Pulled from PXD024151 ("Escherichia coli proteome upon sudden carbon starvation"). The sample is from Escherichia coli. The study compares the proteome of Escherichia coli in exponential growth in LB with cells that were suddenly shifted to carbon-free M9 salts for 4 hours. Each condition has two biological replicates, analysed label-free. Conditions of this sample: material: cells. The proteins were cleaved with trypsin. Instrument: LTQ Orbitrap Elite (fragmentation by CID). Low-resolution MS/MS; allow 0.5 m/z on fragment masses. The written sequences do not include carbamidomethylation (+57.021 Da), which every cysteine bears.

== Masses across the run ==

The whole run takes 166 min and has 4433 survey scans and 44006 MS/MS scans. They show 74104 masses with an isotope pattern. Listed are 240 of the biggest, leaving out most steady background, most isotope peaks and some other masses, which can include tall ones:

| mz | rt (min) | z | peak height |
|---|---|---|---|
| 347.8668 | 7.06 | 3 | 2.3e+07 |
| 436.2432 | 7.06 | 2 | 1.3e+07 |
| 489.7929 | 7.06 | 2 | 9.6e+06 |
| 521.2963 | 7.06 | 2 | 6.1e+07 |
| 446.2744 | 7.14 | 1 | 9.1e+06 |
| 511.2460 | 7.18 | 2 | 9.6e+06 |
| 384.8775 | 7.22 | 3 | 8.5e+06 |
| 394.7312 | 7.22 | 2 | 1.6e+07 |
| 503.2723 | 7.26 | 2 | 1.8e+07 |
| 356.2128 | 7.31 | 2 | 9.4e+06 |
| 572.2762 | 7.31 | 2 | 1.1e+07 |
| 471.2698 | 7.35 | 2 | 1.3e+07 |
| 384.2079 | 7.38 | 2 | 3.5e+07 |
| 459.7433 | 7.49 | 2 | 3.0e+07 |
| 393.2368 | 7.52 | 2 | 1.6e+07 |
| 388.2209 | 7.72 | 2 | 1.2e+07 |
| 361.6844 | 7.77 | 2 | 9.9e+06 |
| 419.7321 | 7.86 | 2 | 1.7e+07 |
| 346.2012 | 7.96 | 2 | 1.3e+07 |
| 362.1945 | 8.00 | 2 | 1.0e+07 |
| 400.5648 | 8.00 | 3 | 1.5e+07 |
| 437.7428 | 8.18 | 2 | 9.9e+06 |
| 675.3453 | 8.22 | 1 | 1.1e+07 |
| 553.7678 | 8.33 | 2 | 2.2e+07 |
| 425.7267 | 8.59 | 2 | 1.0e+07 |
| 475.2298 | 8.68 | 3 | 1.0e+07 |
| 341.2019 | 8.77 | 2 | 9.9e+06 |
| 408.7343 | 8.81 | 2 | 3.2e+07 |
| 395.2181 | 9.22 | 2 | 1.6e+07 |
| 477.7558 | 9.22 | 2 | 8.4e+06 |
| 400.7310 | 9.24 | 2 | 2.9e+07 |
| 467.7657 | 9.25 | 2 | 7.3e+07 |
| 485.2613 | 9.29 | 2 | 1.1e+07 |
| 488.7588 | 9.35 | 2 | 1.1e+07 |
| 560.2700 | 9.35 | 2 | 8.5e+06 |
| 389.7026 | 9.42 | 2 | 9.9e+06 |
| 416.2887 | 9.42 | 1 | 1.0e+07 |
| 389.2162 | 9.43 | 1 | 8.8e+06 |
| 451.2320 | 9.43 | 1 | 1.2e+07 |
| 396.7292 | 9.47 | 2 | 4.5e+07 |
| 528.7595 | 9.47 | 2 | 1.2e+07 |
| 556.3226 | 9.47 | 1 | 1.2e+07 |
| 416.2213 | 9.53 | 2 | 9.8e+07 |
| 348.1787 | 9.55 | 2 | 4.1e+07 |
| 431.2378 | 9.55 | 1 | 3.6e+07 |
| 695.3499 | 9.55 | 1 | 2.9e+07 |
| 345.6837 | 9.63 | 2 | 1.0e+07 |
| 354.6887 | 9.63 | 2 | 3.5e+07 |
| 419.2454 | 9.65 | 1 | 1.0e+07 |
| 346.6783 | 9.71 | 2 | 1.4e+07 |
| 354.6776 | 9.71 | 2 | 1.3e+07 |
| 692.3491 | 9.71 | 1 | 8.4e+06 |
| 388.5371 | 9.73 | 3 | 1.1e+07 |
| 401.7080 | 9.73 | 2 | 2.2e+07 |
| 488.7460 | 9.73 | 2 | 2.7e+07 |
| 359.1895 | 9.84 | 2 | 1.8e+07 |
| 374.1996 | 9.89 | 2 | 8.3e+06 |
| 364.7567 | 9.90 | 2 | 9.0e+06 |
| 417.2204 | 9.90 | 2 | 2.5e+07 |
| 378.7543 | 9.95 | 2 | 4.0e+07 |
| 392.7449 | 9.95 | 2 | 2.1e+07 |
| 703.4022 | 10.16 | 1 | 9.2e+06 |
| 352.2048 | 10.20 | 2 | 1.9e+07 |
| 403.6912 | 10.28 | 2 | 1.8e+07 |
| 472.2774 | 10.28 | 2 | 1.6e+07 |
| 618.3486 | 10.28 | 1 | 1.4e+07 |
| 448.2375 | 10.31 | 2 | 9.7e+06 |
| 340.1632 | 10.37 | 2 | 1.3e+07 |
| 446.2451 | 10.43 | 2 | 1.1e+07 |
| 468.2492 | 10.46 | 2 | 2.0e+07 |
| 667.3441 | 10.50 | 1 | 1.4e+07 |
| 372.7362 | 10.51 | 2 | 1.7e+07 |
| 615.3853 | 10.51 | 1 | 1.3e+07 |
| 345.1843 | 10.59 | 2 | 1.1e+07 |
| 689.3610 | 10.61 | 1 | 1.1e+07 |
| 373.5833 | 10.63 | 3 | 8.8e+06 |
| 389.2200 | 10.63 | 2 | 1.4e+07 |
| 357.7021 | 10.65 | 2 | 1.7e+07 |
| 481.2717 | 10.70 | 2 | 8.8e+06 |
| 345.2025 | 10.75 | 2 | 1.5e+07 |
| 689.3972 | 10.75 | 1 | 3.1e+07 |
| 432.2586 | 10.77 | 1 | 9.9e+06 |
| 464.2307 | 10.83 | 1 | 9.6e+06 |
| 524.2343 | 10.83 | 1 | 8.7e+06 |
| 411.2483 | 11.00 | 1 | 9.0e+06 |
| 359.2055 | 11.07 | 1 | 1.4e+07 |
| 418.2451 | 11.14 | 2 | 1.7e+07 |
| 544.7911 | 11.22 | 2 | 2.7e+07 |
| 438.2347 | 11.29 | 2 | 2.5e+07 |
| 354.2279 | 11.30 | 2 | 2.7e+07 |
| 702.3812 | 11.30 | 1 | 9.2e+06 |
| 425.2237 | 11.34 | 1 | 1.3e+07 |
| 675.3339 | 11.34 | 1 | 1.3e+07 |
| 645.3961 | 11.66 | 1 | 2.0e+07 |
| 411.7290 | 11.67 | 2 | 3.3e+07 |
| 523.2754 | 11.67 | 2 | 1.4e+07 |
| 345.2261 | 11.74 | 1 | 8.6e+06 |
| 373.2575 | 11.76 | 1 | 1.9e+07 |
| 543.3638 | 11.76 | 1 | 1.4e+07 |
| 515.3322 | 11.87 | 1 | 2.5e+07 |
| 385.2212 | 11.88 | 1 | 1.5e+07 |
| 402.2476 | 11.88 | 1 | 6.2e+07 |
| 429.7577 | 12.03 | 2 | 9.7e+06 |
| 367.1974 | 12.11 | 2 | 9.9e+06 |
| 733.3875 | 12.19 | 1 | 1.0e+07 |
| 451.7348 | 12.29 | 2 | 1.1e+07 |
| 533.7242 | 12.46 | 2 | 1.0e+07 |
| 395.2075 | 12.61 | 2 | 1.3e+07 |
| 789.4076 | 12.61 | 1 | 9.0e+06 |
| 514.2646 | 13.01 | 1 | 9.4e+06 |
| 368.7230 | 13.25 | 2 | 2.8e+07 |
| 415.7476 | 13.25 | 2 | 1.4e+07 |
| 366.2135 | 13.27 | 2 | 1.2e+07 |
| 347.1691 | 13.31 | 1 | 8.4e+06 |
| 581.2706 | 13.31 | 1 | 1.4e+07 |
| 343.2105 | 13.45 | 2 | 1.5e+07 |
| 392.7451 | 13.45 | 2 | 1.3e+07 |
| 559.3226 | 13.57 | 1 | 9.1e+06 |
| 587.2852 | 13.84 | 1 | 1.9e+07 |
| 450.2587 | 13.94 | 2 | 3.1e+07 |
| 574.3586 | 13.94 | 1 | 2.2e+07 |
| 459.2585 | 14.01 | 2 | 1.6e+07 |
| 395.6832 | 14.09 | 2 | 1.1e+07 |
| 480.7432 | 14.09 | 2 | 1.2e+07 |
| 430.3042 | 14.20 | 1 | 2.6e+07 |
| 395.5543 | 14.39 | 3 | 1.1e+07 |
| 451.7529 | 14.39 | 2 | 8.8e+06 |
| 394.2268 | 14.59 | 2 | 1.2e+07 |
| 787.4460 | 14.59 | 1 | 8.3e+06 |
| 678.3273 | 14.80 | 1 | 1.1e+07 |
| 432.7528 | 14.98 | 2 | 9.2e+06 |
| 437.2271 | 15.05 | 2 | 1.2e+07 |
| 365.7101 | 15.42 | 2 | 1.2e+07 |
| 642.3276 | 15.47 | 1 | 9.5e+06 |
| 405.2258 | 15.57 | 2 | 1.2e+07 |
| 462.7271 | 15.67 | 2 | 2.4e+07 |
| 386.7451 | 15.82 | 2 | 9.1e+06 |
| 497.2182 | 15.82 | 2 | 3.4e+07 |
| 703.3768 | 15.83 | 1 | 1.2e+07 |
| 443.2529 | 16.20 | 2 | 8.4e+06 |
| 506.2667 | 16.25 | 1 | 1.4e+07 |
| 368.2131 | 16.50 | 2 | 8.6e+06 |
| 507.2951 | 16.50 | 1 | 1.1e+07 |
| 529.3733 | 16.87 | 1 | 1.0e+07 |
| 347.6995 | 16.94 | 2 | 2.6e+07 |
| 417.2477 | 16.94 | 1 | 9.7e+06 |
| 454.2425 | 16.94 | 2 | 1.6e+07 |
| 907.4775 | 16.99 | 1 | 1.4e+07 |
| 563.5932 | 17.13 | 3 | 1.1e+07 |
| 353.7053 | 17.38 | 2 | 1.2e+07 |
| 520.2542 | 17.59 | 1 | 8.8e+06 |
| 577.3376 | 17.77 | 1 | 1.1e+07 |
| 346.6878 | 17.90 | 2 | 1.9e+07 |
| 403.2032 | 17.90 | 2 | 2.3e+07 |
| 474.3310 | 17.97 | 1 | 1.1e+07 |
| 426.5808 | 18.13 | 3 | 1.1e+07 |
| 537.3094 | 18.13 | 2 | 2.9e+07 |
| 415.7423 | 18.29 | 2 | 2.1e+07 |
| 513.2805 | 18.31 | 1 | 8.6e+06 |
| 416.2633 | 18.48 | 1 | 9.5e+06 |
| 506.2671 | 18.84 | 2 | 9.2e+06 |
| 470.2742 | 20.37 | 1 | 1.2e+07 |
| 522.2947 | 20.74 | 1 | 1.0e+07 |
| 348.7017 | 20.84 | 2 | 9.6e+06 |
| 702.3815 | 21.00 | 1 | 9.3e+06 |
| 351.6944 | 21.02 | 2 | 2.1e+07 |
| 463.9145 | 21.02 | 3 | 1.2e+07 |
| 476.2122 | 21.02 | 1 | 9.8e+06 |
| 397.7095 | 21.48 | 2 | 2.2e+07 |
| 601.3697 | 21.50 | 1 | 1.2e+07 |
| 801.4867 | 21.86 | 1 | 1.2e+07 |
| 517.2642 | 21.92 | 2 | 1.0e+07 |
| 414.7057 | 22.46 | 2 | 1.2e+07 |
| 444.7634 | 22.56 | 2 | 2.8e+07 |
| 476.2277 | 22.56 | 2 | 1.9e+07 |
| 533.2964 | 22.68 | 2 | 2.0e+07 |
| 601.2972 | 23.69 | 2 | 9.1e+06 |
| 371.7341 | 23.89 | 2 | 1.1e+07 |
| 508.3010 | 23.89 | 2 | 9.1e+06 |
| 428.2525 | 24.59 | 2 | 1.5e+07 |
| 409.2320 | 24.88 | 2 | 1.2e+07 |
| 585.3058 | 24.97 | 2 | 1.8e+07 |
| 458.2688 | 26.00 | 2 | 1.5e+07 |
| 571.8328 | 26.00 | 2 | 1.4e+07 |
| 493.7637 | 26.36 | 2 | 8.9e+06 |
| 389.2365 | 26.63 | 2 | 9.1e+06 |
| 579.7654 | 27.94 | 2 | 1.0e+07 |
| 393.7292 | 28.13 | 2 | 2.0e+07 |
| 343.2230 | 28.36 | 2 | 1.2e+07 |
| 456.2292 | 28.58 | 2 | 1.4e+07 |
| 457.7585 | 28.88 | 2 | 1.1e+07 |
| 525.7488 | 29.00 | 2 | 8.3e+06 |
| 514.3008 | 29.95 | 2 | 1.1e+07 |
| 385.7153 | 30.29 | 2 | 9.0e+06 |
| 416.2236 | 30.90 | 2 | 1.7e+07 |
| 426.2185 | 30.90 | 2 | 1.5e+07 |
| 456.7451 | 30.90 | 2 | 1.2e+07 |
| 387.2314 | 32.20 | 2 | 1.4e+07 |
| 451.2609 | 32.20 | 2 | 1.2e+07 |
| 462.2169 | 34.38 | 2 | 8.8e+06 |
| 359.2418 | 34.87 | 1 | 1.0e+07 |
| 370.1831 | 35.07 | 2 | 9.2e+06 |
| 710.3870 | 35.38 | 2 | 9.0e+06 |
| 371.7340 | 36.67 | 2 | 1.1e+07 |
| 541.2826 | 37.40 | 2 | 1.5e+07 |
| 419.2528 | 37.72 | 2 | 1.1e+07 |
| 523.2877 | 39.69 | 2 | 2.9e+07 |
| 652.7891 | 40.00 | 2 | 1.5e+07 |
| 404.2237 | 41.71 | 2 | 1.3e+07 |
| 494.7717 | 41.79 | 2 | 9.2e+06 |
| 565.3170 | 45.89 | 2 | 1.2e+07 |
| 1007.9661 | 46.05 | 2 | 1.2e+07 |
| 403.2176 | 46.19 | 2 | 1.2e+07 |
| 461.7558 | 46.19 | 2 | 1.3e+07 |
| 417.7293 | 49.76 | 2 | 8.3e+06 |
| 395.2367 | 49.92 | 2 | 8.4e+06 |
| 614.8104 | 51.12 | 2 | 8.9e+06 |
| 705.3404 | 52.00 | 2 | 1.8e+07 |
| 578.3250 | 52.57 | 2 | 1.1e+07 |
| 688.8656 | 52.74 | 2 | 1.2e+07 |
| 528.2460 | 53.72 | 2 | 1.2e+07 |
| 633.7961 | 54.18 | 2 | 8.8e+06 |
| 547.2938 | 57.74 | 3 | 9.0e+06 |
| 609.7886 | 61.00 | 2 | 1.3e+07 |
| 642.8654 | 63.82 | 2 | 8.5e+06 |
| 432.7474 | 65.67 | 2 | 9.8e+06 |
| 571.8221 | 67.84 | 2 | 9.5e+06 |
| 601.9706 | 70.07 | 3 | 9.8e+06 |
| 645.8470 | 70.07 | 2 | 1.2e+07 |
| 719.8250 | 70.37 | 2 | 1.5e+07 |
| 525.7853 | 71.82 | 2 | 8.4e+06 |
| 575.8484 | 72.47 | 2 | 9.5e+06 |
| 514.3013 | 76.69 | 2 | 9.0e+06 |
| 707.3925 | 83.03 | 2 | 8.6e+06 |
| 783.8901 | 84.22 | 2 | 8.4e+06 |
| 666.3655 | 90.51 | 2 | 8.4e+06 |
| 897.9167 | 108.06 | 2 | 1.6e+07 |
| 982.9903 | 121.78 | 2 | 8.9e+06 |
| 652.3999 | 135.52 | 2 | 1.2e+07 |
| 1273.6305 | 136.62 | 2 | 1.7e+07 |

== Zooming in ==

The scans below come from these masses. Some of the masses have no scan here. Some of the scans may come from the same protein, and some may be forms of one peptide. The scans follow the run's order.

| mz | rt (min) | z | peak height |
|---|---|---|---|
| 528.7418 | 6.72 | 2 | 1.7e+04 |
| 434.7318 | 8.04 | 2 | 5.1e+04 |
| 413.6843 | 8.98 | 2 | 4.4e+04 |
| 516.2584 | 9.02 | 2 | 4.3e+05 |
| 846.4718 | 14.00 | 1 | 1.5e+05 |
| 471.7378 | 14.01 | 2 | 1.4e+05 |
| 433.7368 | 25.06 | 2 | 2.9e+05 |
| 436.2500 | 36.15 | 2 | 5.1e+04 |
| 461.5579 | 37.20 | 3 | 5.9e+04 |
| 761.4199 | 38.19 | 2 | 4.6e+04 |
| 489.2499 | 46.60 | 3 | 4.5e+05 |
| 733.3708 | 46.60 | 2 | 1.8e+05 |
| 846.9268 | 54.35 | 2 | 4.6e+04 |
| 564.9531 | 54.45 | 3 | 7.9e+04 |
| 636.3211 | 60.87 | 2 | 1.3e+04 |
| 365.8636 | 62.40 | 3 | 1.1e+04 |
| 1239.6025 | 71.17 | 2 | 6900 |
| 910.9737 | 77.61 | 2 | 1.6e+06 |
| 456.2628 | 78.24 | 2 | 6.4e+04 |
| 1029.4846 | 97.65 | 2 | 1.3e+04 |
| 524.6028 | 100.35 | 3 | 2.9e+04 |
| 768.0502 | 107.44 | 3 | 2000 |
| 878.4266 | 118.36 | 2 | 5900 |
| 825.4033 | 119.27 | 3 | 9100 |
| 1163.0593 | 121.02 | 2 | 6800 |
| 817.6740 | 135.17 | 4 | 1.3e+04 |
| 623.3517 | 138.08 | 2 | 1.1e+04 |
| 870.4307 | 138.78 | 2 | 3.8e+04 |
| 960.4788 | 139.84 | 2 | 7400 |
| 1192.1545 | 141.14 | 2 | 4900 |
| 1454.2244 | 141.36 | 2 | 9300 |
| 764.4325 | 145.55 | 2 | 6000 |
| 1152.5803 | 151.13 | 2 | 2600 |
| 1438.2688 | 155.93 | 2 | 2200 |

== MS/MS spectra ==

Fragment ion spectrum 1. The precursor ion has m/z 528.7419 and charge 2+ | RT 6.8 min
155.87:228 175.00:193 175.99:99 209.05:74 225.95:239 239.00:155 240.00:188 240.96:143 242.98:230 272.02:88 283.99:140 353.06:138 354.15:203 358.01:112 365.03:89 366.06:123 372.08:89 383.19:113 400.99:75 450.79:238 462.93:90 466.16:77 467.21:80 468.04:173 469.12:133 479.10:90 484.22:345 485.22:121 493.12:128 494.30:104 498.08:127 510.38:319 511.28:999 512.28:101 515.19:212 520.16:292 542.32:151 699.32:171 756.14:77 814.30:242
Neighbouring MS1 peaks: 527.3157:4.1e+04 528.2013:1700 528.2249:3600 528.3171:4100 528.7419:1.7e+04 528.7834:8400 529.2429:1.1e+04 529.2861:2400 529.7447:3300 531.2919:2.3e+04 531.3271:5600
Hits:
1. NQDNSDVKH | 0.99
From: Uncharacterized protein YfdI (yfdI, P76507)
Peak assignments: y1 at 155.87, b2-17 at 225.95, b2 at 242.98, y2 at 283.99, b3 at 358.01, y3-18 at 365.03, y3-17 at 366.06, y3 at 383.19, y4 at 498.08, y6 at 699.32, b7-17 at 756.14, y7 at 814.30

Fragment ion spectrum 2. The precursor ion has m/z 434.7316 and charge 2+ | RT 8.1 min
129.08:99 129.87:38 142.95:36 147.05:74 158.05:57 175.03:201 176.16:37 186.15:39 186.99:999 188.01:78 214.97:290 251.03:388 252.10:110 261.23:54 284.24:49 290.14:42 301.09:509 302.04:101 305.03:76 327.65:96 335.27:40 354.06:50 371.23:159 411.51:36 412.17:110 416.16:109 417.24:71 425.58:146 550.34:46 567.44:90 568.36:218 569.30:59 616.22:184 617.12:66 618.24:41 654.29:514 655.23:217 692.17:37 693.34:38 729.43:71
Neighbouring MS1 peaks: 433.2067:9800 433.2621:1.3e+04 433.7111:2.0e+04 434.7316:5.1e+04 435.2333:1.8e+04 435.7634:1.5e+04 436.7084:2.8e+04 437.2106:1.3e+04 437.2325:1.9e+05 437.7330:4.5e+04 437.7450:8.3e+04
Hits:
1. TLSHEPGK | 0.99
From: Transcriptional regulatory protein BaeR (baeR, P69228)
Peak assignments: y1-18 at 129.08, y1 at 147.05, y2-18 at 186.15, a2 at 186.99, b2 at 214.97, y3 at 301.09, y6^2 at 327.65, y4-18 at 412.17, precursor-18^2 at 425.58, y5 at 567.44, b5 at 568.36, b5 isotope at 569.30, y6 at 654.29, y6 isotope at 655.23

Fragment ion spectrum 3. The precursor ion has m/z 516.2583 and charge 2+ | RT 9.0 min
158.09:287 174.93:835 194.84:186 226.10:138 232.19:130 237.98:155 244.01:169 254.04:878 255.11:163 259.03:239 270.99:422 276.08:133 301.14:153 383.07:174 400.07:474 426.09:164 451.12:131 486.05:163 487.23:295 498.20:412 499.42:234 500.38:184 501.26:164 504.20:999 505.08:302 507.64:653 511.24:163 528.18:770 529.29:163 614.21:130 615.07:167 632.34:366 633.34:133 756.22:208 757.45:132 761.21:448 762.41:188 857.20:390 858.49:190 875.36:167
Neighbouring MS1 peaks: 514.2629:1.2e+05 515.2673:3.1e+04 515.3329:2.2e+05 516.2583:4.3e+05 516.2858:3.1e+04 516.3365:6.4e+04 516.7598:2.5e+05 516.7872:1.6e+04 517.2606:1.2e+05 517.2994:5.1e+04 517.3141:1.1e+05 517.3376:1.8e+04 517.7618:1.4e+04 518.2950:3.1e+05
Hits:
1. NREQPMTR | 0.99
From: Ribosomal RNA small subunit methyltransferase H (rsmH, P60391)
Peak assignments: y1 at 174.93, b2-17 at 254.04, y2-17 at 259.03, b2 at 270.99, y2 at 276.08, b3-17 at 383.07, b3 at 400.07, y4 at 504.20, y4 isotope at 505.08, b4 at 528.18, b4 isotope at 529.29, y5-18 at 614.21, y5 at 632.34, y5 isotope at 633.34, b6 at 756.22, y6 at 761.21, y6 isotope at 762.41, b7 at 857.20

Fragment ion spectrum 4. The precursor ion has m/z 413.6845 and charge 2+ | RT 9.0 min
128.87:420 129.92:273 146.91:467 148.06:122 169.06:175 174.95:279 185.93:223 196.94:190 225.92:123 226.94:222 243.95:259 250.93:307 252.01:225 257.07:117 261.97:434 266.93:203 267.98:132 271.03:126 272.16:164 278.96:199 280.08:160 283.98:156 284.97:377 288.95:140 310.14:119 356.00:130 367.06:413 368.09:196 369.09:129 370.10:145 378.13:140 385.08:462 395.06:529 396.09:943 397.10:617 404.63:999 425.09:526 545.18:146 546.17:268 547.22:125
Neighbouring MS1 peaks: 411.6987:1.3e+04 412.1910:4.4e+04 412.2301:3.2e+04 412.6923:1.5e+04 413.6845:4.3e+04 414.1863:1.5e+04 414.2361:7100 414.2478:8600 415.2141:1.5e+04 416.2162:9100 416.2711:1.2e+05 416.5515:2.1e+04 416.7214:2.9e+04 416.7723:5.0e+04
Hits:
1. QDGTYDK | 0.99
From: Lysine/arginine/ornithine-binding periplasmic protein (argT, P09551)
Peak assignments: y1 at 146.91, b2-18 at 225.92, b2-17 at 226.94, b2 at 243.95, y2 at 261.97, b3-17 at 283.98, precursor-18^2 at 404.63, y3 at 425.09

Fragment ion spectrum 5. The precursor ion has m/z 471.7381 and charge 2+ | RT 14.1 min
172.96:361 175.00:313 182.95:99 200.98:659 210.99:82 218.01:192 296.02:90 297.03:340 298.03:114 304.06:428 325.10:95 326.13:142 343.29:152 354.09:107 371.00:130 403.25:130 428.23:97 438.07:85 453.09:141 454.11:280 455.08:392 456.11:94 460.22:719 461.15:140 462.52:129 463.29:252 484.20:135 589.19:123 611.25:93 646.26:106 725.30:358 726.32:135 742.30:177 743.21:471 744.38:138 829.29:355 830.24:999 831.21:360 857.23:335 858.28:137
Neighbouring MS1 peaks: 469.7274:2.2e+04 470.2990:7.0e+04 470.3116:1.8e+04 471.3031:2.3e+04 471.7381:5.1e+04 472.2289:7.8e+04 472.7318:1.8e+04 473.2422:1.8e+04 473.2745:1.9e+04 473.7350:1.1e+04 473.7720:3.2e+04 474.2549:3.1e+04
Hits:
1. [-17.0265]-QANGELTAR | 0.99
From: Putative dimethyl sulfoxide reductase chain YnfE (ynfE, P77374)
Peak assignments: y1 at 175.00, b2 at 182.95, b3 at 297.03, b4 at 354.09, y4 at 460.22, y4 isotope at 461.15, precursor-18^2 at 462.52, y5 at 589.19, y6 at 646.26, y7-18 at 742.30

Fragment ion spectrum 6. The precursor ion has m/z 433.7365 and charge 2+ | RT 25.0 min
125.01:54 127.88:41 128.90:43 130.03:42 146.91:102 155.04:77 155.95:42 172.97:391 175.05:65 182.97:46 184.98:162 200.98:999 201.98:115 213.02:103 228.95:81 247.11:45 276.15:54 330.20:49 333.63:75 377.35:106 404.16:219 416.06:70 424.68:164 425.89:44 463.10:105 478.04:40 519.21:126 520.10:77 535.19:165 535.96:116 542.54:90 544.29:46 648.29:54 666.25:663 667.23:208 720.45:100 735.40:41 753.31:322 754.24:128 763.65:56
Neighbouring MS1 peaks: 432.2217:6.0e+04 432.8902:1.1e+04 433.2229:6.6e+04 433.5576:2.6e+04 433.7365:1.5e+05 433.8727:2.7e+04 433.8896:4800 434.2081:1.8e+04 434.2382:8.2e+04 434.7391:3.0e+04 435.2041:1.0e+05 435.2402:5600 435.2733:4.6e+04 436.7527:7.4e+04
Hits:
1. LSFDKEK | 0.99
From: Transaldolase A (talA, P0A869)
Peak assignments: y1 at 146.91, a2 at 172.97, b2-18 at 182.97, b2 at 200.98, y2 at 276.15, b3-18 at 330.20, y5^2 at 333.63, y6^2 at 377.35, y3 at 404.16, precursor-18^2 at 424.68, b4 at 463.10, y4 at 519.21, y5-18 at 648.29, y5 at 666.25, y5 isotope at 667.23, y6-18 at 735.40, y6 at 753.31, y6 isotope at 754.24

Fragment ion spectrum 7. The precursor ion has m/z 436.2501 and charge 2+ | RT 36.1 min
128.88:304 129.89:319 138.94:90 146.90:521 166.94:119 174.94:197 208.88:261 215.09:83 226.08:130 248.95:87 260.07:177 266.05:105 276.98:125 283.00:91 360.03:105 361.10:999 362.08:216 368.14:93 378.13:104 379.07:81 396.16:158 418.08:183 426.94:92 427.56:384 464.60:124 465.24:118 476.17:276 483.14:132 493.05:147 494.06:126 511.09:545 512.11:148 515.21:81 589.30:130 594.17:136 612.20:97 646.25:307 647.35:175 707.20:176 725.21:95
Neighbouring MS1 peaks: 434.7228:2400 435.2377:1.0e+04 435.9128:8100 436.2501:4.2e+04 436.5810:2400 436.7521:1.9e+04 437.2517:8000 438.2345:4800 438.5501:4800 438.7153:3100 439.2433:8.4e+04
Hits:
1. KN[-17.0265]GIDTLK | 0.65
2. anything else | 0.35
From: Transcriptional regulatory protein CpxR (cpxR, P0AE89), if the peptide is right
Peak assignments: y1 at 146.90, b2-17 at 208.88, b2 at 226.08, y2 at 260.07, b3-17 at 266.05, b3 at 283.00, y3 at 361.10, y3 isotope at 362.08, a4 at 368.14, b4-18 at 378.13, b4 at 396.16, precursor-18^2 at 427.56, y4 at 476.17, a5 at 483.14, b5-18 at 493.05, b5 at 511.09, b5 isotope at 512.11, y5 at 589.30, b6-18 at 594.17, b6 at 612.20, y6 at 646.25, b7-18 at 707.20, b7 at 725.21

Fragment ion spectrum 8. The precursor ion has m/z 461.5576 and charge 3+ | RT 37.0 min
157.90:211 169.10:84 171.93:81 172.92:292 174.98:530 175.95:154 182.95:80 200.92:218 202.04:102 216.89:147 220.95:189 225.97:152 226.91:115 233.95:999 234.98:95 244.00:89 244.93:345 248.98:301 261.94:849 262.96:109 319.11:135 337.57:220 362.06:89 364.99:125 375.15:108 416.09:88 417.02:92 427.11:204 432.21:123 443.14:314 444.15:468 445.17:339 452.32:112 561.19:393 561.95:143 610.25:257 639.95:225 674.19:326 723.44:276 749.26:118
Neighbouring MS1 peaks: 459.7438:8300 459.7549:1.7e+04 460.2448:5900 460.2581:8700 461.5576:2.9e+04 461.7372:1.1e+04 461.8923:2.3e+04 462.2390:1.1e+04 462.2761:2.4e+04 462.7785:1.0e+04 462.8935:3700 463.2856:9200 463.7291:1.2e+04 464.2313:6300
Hits:
1. NFGM[+15.9949]PAPEGYRK | 0.90
From: Acetyl-coenzyme A carboxylase carboxyl transferase subunit alpha (accA, P0ABD6)
Peak assignments: b2 at 261.94, b3 at 319.11, y6^2 at 375.15, y10^2 at 561.19, y6 at 749.26

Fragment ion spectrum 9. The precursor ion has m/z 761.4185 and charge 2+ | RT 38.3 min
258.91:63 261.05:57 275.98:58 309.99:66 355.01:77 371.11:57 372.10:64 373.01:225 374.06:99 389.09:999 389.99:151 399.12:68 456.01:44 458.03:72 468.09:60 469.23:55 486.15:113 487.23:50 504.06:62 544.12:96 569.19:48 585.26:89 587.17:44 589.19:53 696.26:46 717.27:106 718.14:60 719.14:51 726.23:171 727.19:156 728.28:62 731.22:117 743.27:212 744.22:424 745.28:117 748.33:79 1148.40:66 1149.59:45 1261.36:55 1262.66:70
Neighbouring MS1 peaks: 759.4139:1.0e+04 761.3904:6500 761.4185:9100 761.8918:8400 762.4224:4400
Hits: not identified

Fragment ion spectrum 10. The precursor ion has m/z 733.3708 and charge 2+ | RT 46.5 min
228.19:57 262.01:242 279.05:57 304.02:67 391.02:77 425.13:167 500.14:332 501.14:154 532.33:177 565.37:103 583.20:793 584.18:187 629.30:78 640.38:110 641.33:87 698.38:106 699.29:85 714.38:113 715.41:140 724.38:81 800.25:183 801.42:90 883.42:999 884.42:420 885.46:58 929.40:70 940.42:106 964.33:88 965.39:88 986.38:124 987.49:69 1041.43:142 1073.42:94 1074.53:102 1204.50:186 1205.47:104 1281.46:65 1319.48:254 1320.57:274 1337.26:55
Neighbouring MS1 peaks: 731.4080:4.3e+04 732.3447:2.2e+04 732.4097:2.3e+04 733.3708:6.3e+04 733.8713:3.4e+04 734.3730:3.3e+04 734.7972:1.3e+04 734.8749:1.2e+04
Compared with scan 4, this peptide measures about 639.37 Da heavier. Shared peaks include scan 4's y2 and y3. Shifted by that mass: scan 4's b2 to 883.42 (b8 here).
Hits:
1. ALGELRQDGTYDK | 0.99
From: Lysine/arginine/ornithine-binding periplasmic protein (argT, P09551)
Peak assignments: y2 at 262.01, y3 at 425.13, y5 at 583.20, y5 isotope at 584.18, b6 at 640.38, precursor-18^2 at 724.38, b8 at 883.42, b8 isotope at 884.42, b9 at 940.42, y8-18 at 964.33, y8-17 at 965.39, b10 at 1041.43, b11 at 1204.50, b11 isotope at 1205.47, y11 at 1281.46, b12 at 1319.48

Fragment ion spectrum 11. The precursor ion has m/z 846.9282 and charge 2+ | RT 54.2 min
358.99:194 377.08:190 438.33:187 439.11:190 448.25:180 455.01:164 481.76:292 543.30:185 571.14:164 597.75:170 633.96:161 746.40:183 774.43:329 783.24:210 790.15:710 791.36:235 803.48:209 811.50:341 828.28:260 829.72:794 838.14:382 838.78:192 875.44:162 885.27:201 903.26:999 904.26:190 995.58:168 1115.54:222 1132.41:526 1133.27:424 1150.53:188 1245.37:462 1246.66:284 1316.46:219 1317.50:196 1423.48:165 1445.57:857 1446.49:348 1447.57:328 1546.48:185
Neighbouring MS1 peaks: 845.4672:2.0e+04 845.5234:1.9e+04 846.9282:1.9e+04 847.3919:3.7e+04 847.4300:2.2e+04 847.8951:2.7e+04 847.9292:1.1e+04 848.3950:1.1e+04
Hits:
1. GVIYQGREPNMAETK | 0.99
From: NADP-dependent malic enzyme (maeB, P76558)
Peak assignments: y3-18 at 358.99, y3 at 377.08, y4 at 448.25, b5-18 at 543.30, b7 at 774.43, y7 at 790.15, precursor-18^2 at 838.14, a8 at 875.44, b8-18 at 885.27, b8 at 903.26, b8 isotope at 904.26, y10 at 1132.41, y10 isotope at 1133.27, b11 at 1245.37, b12 at 1316.46, b12 isotope at 1317.50, y12 at 1423.48, b13 at 1445.57, b13 isotope at 1446.49, b14 at 1546.48

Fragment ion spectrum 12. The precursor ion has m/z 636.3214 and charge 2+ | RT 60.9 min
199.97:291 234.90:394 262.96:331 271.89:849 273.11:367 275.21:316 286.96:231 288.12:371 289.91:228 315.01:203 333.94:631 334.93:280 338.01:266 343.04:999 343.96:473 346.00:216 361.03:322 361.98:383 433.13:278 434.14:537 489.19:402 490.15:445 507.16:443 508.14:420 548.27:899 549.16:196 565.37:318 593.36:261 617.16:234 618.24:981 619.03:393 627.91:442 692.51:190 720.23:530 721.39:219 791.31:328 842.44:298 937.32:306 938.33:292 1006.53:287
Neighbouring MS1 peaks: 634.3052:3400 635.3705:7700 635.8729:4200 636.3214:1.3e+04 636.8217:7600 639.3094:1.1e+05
Hits:
1. DFAFAGSSVKDK | 0.90
From: Lysine/arginine/ornithine-binding periplasmic protein (argT, P09551)
Peak assignments: a2 at 234.90, b2 at 262.96, b3 at 333.94, y7^2 at 361.03, y4 at 489.19, y7 at 720.23, y7 isotope at 721.39, y8 at 791.31

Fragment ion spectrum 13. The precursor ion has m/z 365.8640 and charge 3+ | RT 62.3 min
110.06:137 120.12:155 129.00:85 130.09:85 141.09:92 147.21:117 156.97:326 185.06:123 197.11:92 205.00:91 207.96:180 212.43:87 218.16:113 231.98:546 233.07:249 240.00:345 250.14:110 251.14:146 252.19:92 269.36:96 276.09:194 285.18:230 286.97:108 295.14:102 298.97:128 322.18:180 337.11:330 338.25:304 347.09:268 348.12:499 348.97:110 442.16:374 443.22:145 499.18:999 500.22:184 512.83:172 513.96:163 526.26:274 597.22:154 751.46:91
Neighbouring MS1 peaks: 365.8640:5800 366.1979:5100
Hits:
1. ALHFGAGN[-17.0265]IGR | 0.75
2. anything else | 0.25
From: Mannitol-1-phosphate 5-dehydrogenase (mtlD, Q8XDG9), if the peptide is right
Peak assignments: Imm-H at 110.06, Imm-F at 120.12, a2 or y1-18 at 156.97, b2 at 185.06, y2 at 231.98, y5^2 at 250.14, b3 at 322.18, y4 at 442.16, y4 isotope at 443.22, y5 at 499.18, y5 isotope at 500.22, y10^2 at 512.83, b5 at 526.26, b6 at 597.22

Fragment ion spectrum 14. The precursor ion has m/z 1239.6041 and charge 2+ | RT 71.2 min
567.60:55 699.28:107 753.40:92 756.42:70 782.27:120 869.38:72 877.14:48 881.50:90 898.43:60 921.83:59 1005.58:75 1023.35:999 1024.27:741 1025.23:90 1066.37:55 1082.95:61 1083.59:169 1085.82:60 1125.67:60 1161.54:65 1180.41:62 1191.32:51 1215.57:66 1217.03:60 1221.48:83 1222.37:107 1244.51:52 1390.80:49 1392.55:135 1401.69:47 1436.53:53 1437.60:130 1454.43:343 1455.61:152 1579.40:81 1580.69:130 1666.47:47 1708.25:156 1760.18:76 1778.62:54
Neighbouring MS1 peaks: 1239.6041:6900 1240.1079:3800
Hits:
1. IEQDNVAQSTGTPIPGSNGETAYK via the M+1 peak | 0.90
From: Hydroxamate siderophore receptor FhuE (fhuE, P16869)
Peak assignments: b6 at 699.28, b7-17 at 753.40, y7 at 782.27, y8 at 869.38, b8 at 898.43, y10 at 1023.35, y10 isotope at 1024.27, b11-18 at 1125.67, y12-18 at 1215.57, b12 at 1244.51, b14-18 at 1436.53, b14-17 at 1437.60, b14 at 1454.43, b14 isotope at 1455.61, y16 at 1579.40, a16 at 1580.69, y18 at 1778.62

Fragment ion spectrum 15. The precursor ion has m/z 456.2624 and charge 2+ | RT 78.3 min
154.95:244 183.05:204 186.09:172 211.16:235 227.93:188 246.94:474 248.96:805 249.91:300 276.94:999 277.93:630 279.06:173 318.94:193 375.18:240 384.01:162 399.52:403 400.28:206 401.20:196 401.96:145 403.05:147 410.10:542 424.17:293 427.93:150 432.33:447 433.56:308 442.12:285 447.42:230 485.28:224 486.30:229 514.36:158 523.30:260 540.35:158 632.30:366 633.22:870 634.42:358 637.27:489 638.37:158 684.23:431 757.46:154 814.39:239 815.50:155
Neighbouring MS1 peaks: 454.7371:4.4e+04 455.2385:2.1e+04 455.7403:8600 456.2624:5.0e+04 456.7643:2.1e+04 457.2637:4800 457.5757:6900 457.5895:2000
Hits: not identified

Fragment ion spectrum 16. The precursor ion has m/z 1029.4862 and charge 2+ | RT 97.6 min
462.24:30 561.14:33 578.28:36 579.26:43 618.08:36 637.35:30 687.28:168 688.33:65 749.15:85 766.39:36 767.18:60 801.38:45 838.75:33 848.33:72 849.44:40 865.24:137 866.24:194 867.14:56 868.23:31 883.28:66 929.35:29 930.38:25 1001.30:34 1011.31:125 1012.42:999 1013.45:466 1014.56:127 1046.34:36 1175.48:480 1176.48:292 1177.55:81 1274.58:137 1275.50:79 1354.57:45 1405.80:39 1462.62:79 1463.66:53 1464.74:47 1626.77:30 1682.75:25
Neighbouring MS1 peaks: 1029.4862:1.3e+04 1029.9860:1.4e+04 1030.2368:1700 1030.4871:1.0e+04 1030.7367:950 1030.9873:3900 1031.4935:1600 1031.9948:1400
Hits:
1. GNGFGYGMVYPNNPQSVTR | 0.99
From: DNA-cytosine methyltransferase (dcm, P0AEE0)
Peak assignments: y4 at 462.24, b6-18 at 578.28, y6 at 687.28, y6 isotope at 688.33, b8-17 at 767.18, y7 at 801.38, b9-18 at 865.24, b9-17 at 866.24, b9-17 isotope at 867.14, b9 at 883.28, y9 at 1012.42, y9 isotope at 1013.45, b10 at 1046.34, y10 at 1175.48, y10 isotope at 1176.48, y11 at 1274.58, y11 isotope at 1275.50, b13-17 at 1354.57, y13 at 1462.62, y13 isotope at 1463.66, y15 at 1682.75

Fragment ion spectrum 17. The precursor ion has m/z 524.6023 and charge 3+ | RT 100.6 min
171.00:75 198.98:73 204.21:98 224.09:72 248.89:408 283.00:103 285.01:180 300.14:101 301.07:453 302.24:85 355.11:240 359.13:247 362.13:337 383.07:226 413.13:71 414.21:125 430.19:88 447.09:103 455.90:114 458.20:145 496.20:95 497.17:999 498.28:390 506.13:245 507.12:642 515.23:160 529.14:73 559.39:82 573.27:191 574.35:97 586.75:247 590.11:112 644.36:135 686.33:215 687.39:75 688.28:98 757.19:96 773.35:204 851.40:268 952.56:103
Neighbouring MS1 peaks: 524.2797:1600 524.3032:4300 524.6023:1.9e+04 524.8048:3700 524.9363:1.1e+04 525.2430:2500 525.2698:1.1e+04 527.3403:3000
Hits:
1. QSALDFHEFPVPGK | 0.99
From: NADP-dependent malic enzyme (maeB, P76558)
Peak assignments: b2-17 at 198.98, y2 at 204.21, y3 at 301.07, b4-17 or y4-17 at 383.07, y8^2 or b8-18^2 at 455.90, y5 at 497.17, y5 isotope at 498.28, b5 at 515.23, y10^2 or b10^2 at 586.75, y6 at 644.36, y7 at 773.35

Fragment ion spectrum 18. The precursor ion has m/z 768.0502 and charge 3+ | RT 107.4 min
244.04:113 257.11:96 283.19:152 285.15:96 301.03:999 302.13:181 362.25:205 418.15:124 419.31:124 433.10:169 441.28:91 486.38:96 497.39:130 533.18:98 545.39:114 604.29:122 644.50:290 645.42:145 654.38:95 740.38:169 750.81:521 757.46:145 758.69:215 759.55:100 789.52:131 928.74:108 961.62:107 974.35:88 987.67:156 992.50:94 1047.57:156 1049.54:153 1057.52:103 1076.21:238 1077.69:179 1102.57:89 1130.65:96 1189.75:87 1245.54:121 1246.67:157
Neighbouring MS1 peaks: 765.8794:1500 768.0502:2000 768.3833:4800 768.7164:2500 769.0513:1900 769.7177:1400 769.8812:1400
Compared with scan 17, this peptide measures about 730.34 Da heavier. Recurring here: scan 17's y3, y5 and y6. Shifted by that mass: scan 17's b5 to 1245.54 (b11 here).
Hits:
1. MDDQLKQSALDFHEFPVPGK | 0.90
From: NADP-dependent malic enzyme (maeB, P76558)
Peak assignments: y3-18 at 283.19, y3 at 301.03, b3 at 362.25, y5 at 497.39, y6 at 644.50, y6 isotope at 645.42, b17-18^2 at 992.50, y9 at 1057.52, b10 at 1130.65, b11 at 1245.54

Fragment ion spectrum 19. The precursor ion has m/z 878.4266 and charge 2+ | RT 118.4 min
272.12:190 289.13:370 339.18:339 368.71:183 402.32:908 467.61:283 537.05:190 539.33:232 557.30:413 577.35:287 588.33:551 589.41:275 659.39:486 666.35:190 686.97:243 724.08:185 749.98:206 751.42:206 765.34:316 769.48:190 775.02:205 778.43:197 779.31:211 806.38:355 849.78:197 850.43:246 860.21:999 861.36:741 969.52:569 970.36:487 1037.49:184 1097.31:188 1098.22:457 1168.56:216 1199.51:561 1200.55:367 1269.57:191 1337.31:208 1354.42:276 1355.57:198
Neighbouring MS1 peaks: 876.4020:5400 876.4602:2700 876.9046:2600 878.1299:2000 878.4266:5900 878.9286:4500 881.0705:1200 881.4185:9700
Hits:
1. TVAEGVTEYM[+15.9949]AWLNR | 0.99
From: ADP-L-glycero-D-manno-heptose-6-epimerase (hldD, P67911)
Peak assignments: b3 at 272.12, y2 at 289.13, y3 at 402.32, b6-18 at 539.33, b6 at 557.30, y4 at 588.33, y4 isotope at 589.41, y5 at 659.39, y13-18^2 or b8-18 at 769.48, y13^2 at 778.43, y6 at 806.38, y7 at 969.52, b11 at 1168.56, y9 at 1199.51, y9 isotope at 1200.55

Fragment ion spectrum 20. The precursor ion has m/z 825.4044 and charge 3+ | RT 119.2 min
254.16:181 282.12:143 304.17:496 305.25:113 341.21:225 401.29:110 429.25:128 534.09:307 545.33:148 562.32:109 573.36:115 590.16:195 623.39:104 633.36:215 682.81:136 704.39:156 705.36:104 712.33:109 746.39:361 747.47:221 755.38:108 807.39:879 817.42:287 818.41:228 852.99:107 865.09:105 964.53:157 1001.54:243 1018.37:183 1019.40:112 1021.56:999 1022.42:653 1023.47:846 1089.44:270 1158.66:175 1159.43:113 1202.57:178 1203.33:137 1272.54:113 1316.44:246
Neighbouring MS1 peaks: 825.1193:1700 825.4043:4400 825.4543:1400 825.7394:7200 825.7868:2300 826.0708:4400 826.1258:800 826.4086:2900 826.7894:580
Hits:
1. [-17.0265]-QINNHNANEAINHGFALVTEER | 0.99
From: Galactose/methyl galactoside import ATP-binding protein MglA (mglA, P0AAG8)
Peak assignments: y2 at 304.17, y4 at 534.09, b10^2 at 545.33, a5 at 562.32, b5 at 590.16, y5 at 633.36, b6 at 704.39, y6 at 746.39, y6 isotope at 747.47, y7 at 817.42, b16^2 at 865.09, y8 at 964.53, b9 at 1018.37, b9 isotope at 1019.40, y9 at 1021.56, y9 isotope at 1022.42, b10 at 1089.44, y10 at 1158.66, b11 at 1202.57, y11 at 1272.54

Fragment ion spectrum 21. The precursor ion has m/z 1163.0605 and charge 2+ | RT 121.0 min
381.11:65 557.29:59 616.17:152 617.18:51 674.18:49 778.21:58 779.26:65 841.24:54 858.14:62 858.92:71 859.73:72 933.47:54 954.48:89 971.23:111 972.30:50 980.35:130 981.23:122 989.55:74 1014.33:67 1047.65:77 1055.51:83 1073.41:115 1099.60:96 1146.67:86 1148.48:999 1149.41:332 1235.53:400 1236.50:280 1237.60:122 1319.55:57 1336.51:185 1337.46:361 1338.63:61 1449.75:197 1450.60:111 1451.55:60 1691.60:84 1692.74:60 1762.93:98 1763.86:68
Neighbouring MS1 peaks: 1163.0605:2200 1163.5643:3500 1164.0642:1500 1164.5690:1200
Hits:
1. EGVYNANQLTSPASDEFDLVR | 0.90
From: Sulfurtransferase TusD (tusD, P45532)
Peak assignments: b6-18 at 616.17, y6 at 778.21, b8-18 at 858.14, b9-18 at 971.23, y8 at 980.35, b9 at 989.55, b10-17 at 1073.41, y10 at 1148.48, y10 isotope at 1149.41, y11 at 1235.53, y11 isotope at 1236.50, y12-17 at 1319.55, y12 at 1336.51, y13 at 1449.75, y13 isotope at 1450.60, y15 at 1691.60, y15 isotope at 1692.74, y16 at 1762.93, y16 isotope at 1763.86

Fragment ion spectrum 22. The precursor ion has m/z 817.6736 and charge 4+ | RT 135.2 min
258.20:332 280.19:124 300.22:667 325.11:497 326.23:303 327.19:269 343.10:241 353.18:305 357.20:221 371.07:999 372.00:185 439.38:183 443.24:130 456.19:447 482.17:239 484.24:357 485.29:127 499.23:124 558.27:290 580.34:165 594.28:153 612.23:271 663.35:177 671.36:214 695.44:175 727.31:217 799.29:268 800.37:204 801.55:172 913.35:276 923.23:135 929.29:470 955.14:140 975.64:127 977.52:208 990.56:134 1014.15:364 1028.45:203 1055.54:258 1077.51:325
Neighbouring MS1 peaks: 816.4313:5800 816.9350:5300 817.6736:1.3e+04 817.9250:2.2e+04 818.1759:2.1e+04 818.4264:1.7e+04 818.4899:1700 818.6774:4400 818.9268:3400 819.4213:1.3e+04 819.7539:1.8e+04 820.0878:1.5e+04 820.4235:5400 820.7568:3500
Hits:
1. LDAALQDEVAASEGFLKQPAGKDFAFAGSSVK | 0.90
From: Lysine/arginine/ornithine-binding periplasmic protein (argT, P09551)
Peak assignments: b3 at 300.22, b4-18 at 353.18, b4 at 371.07, b4 isotope at 372.00, b5 at 484.24, b5 isotope at 485.29, b6-18 at 594.28, b6 at 612.23, y7 at 695.44, b7 at 727.31, y9 at 913.35, y30^3 at 1014.15, y10 at 1028.45

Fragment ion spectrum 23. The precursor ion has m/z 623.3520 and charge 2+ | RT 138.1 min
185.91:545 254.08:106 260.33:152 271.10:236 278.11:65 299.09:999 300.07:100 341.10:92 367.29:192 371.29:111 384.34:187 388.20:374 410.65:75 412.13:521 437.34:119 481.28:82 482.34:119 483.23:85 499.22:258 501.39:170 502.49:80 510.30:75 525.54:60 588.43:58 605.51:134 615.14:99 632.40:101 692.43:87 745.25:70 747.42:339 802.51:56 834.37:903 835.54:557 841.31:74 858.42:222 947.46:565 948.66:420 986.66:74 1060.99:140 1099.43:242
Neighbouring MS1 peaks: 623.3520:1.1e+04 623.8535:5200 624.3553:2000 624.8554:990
Hits:
1. ANIISDMLQIK | 0.99
From: ATP-dependent RNA helicase DbpA (dbpA, P21693)
Peak assignments: b2 at 185.91, y2 at 260.33, a3 at 271.10, b3 at 299.09, y3-17 at 371.29, a4 at 384.34, y3 at 388.20, b4 at 412.13, b5-18 at 481.28, b5-17 at 482.34, b5 at 499.22, y4 at 501.39, y5 at 632.40, b7 at 745.25, y6 at 747.42, y7 at 834.37, y7 isotope at 835.54, b8-17 at 841.31, b8 at 858.42, y8 at 947.46, b9 at 986.66, b10 at 1099.43

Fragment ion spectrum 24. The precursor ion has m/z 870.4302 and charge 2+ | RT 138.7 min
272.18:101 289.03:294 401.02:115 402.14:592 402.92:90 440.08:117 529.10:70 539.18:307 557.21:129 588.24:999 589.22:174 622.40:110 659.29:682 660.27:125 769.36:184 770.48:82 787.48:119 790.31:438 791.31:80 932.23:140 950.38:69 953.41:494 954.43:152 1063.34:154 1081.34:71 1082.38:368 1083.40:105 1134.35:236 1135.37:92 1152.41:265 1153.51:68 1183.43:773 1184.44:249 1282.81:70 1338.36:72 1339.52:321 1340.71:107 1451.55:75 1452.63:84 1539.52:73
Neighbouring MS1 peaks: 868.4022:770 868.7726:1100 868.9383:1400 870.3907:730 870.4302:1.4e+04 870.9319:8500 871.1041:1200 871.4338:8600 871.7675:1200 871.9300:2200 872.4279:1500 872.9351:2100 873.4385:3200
Relative to scan 19, this peptide measures about 15.99 Da lighter. Recurring here: that scan's b3, b6, y2, y3, y4 and y5. Shifted by that mass: that scan's b11 to 1152.41, y6 to 790.31, y7 to 953.41, y9 to 1183.43.
Hits:
1. TVAEGVTEYMAWLNR | 0.99
From: ADP-L-glycero-D-manno-heptose-6-epimerase (hldD, P67911)
Peak assignments: b3 at 272.18, y2 at 289.03, b4 at 401.02, y3 at 402.14, b5-18 at 440.08, a6 at 529.10, b6-18 at 539.18, b6 at 557.21, y4 at 588.24, y4 isotope at 589.22, y5 at 659.29, y5 isotope at 660.27, b8-18 at 769.36, b8-18 isotope at 770.48, b8 at 787.48, y6 at 790.31, y6 isotope at 791.31, b9-18 at 932.23, b9 at 950.38, y7 at 953.41, y7 isotope at 954.43, b10-18 at 1063.34, b10 at 1081.34, y8 at 1082.38, y8 isotope at 1083.40, b11-18 at 1134.35, b11-18 isotope at 1135.37, b11 at 1152.41, b11 isotope at 1153.51, y9 at 1183.43, y9 isotope at 1184.44, b12 at 1338.36, y11 at 1339.52, y11 isotope at 1340.71, y13 at 1539.52

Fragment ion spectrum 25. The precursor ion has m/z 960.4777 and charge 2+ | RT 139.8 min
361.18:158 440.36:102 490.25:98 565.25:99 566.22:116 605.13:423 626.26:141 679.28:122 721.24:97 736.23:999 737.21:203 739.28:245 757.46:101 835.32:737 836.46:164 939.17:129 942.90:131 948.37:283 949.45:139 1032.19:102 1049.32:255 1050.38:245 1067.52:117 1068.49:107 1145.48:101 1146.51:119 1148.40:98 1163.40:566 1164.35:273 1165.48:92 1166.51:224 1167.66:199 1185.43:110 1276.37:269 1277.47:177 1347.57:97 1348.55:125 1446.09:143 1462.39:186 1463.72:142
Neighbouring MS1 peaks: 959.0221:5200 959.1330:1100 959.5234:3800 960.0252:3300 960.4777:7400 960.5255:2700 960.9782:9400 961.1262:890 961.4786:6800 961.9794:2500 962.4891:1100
Hits:
1. GTVSLDALNTLVMDEADR | 0.99
From: ATP-dependent RNA helicase DbpA (dbpA, P21693)
Peak assignments: y3 at 361.18, y4 at 490.25, y5 at 605.13, b7-18 at 626.26, y6 at 736.23, y6 isotope at 737.21, b8-18 at 739.28, b8 at 757.46, y7 at 835.32, y7 isotope at 836.46, y8 at 948.37, y8 isotope at 949.45, y9 at 1049.32, b11-18 at 1067.52, y10-18 at 1145.48, y10 at 1163.40, y10 isotope at 1164.35, b12-18 at 1166.51, b12-18 isotope at 1167.66, y11 at 1276.37, y11 isotope at 1277.47, y12 at 1347.57, y13 at 1462.39

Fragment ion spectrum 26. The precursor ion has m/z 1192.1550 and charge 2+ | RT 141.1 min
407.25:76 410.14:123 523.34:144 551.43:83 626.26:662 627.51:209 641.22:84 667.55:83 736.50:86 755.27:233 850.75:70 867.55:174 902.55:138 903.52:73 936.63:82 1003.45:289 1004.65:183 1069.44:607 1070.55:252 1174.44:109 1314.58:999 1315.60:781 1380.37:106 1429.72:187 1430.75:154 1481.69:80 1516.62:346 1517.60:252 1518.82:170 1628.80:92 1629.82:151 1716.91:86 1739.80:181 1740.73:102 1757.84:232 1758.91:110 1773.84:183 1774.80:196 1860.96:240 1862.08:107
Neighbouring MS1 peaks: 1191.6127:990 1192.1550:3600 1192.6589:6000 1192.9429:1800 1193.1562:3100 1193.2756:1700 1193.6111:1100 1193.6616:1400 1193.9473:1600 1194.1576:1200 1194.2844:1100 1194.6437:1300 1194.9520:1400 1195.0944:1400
Hits:
1. LPAQLSGSLSDPTLTFEPGALLR | 0.99
From: Probable phospholipid transport protein YdbH (ydbH, P52645)
Peak assignments: b4 at 410.14, b5 at 523.34, y6 at 626.26, b7 at 667.55, b8-18 at 736.50, y7 at 755.27, b9 at 867.55, y8 at 902.55, y8 isotope at 903.52, y9 at 1003.45, b11 at 1069.44, b11 isotope at 1070.55, y12 at 1314.58, y12 isotope at 1315.60, y13 at 1429.72, y13 isotope at 1430.75, b15 at 1481.69, y14 at 1516.62, y14 isotope at 1517.60, b16 at 1628.80, y15 at 1629.82, y16 at 1716.91, b17-18 at 1739.80, b17-18 isotope at 1740.73, b17 at 1757.84, b17 isotope at 1758.91, y17 at 1773.84, y17 isotope at 1774.80, y18 at 1860.96, y18 isotope at 1862.08

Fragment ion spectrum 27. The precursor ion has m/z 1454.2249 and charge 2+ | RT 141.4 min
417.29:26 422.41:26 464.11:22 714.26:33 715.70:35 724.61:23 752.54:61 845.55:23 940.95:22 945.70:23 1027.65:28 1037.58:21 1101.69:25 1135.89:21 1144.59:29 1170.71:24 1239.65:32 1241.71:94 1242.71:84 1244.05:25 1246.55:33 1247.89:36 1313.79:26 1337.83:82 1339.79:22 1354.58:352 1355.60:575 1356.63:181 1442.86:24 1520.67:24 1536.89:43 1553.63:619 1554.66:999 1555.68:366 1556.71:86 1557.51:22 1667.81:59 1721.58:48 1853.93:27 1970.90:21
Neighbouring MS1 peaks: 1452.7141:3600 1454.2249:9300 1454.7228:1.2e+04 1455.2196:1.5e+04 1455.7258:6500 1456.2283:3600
Hits:
1. DPLAIEIDSTDALPPIEQQFYETSSK | 0.90
From: ATP-dependent RNA helicase DbpA (dbpA, P21693)
Peak assignments: y4 at 422.41, y6 at 714.26, a7 at 724.61, b7 at 752.54, a10 at 1027.65, b10-18 at 1037.58, b11 at 1170.71, b12 at 1241.71, b12 isotope at 1242.71, y10 at 1246.55, b24^2 or b13-17 at 1337.83, b13 at 1354.58, y13-17 at 1536.89, y13 at 1553.63

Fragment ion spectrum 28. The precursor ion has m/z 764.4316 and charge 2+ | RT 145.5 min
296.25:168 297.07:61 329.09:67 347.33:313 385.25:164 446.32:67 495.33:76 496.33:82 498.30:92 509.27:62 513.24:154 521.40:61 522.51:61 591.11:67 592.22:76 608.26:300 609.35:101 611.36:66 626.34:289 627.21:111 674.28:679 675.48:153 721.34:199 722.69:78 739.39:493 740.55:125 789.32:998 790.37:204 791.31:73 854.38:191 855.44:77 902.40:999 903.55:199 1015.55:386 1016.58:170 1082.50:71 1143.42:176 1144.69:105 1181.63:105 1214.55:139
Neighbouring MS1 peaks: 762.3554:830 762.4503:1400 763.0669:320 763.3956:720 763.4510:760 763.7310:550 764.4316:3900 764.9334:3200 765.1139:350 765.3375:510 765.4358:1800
Hits:
1. VTLAQLLDPMVEAK | 0.99
From: DNA-cytosine methyltransferase (dcm, P0AEE0)
Peak assignments: b3-18 at 296.25, y3-18 at 329.09, y3 at 347.33, b4 at 385.25, y4 at 446.32, b5-18 at 495.33, b5-17 at 496.33, b5 at 513.24, y11^2 or b6-18 at 608.26, b6 at 626.34, b6 isotope at 627.21, y6 at 674.28, b7-18 at 721.34, b7 at 739.39, b7 isotope at 740.55, y7 at 789.32, y7 isotope at 790.37, b8 at 854.38, b8 isotope at 855.44, y8 at 902.40, y8 isotope at 903.55, y9 at 1015.55, y9 isotope at 1016.58, b10 at 1082.50, y10 at 1143.42, b11 at 1181.63, y11 at 1214.55

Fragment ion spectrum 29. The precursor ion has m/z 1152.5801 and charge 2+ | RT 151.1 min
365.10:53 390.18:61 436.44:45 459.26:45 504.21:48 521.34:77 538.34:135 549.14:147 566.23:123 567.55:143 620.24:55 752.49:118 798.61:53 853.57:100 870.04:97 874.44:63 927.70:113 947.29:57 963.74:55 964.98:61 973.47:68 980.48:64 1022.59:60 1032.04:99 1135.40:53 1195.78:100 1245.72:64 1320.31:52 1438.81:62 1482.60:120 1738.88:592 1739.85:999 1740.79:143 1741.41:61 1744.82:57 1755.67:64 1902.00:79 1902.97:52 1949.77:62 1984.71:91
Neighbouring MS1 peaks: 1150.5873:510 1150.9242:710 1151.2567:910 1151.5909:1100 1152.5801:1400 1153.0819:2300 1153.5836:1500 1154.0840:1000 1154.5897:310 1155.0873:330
Hits:
1. GALPNIPGM[+15.9949]ELTDNLMAFVER | 0.65
2. GALPNIPGMELTDNLM[+15.9949]AFVER | 0.25
Too few site-determining ions to place the modification firmly.
From: Mannitol-1-phosphate 5-dehydrogenase (mtlD, Q8XDG9)
Peak assignments, taking the likeliest candidate: b5-17 at 436.44, a6 at 538.34, b6 at 566.23, y6 at 752.49, y15^2 at 870.04, y18^2 at 1032.04, y10 at 1195.78, y15 at 1738.88, b18 at 1902.00, b18 isotope at 1902.97

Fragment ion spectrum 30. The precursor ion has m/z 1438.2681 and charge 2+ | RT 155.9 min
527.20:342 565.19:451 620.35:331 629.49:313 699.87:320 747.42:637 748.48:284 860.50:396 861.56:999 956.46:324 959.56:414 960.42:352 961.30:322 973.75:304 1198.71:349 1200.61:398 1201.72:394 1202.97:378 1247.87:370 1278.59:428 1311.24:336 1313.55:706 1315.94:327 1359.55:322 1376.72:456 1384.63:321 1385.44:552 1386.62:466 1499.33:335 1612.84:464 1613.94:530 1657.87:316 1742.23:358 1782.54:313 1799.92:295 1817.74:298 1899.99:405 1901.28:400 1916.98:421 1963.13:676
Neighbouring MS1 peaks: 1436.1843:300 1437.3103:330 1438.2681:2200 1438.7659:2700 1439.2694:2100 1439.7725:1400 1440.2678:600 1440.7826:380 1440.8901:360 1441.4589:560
Hits:
1. LSSAQPTAGTGYELDAIAAVVLGGTSLAGGK | 0.90
From: Ribose import permease protein RbsC (rbsC, P0AGI3)
Peak assignments: y9 at 747.42, y9 isotope at 748.48, y10 at 860.50, y11 at 959.56, y14 at 1200.61, b14 at 1376.72, y16 at 1384.63, y18 at 1612.84, y18 isotope at 1613.94, b19-18 at 1799.92, b19 at 1817.74, b20-17 at 1899.99, b20 at 1916.98

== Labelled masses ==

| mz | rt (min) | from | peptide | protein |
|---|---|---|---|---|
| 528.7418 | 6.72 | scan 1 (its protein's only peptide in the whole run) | NQDNSDVKH | yfdI (rests on one peptide) |
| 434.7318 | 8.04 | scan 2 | TLSHEPGK | baeR |
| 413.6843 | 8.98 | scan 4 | QDGTYDK | argT |
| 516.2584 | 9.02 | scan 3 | NREQPMTR | rsmH |
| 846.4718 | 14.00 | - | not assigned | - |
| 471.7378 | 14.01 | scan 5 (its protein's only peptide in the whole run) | [-17.0265]-QANGELTAR | ynfE (rests on one peptide) |
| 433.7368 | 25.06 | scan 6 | LSFDKEK | talA |
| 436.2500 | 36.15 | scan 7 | KN[-17.0265]GIDTLK (uncertain) | cpxR, if the peptide is right |
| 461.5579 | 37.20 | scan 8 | NFGM[+15.9949]PAPEGYRK | accA |
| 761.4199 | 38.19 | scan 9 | not assigned | - |
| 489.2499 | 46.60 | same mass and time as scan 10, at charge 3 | ALGELRQDGTYDK | argT |
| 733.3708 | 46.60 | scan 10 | ALGELRQDGTYDK | argT |
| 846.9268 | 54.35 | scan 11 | GVIYQGREPNMAETK | maeB |
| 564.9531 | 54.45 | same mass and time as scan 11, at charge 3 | GVIYQGREPNMAETK | maeB |
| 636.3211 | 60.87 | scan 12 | DFAFAGSSVKDK | argT |
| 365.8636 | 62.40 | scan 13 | ALHFGAGN[-17.0265]IGR (uncertain) | mtlD, if the peptide is right |
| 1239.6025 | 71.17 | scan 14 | IEQDNVAQSTGTPIPGSNGETAYK via the M+1 peak | fhuE |
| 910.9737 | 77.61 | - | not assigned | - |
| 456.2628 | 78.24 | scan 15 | not assigned | - |
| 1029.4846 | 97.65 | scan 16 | GNGFGYGMVYPNNPQSVTR | dcm |
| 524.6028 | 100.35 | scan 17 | QSALDFHEFPVPGK | maeB |
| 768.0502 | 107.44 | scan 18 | MDDQLKQSALDFHEFPVPGK | maeB |
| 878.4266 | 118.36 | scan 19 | TVAEGVTEYM[+15.9949]AWLNR | hldD |
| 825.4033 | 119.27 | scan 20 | [-17.0265]-QINNHNANEAINHGFALVTEER | mglA |
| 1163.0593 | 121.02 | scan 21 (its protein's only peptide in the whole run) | EGVYNANQLTSPASDEFDLVR | tusD (rests on one peptide) |
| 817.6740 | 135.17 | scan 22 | LDAALQDEVAASEGFLKQPAGKDFAFAGSSVK | argT |
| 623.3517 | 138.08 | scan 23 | ANIISDMLQIK | dbpA |
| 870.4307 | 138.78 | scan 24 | TVAEGVTEYMAWLNR | hldD |
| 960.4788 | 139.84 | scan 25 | GTVSLDALNTLVMDEADR | dbpA |
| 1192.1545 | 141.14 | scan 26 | LPAQLSGSLSDPTLTFEPGALLR | ydbH |
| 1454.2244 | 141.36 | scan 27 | DPLAIEIDSTDALPPIEQQFYETSSK | dbpA |
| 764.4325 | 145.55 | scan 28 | VTLAQLLDPMVEAK | dcm |
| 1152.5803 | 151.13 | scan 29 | GALPNIPGM[+15.9949]ELTDNLMAFVER (site uncertain) | mtlD |
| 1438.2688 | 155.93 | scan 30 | LSSAQPTAGTGYELDAIAAVVLGGTSLAGGK | rbsC |

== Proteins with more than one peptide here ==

- Scans 4, 10, 12 and 22: 4 peptides of Lysine/arginine/ornithine-binding periplasmic protein (argT, P09551). These scans cover residues 177-210 and 235-247 of its 260 residues.
- Scans 11, 17 and 18: 3 peptides of NADP-dependent malic enzyme (maeB, P76558). These scans cover residues 1-20 and 223-237 of its 759 residues.
- Scans 16 and 28: 2 peptides of DNA-cytosine methyltransferase (dcm, P0AEE0). These scans cover residues 308-321 and 343-361 of its 472 residues.
- Scans 23, 25 and 27: 3 peptides of ATP-dependent RNA helicase DbpA (dbpA, P21693). These scans cover residues 140-157, 201-226 and 353-363 of its 457 residues.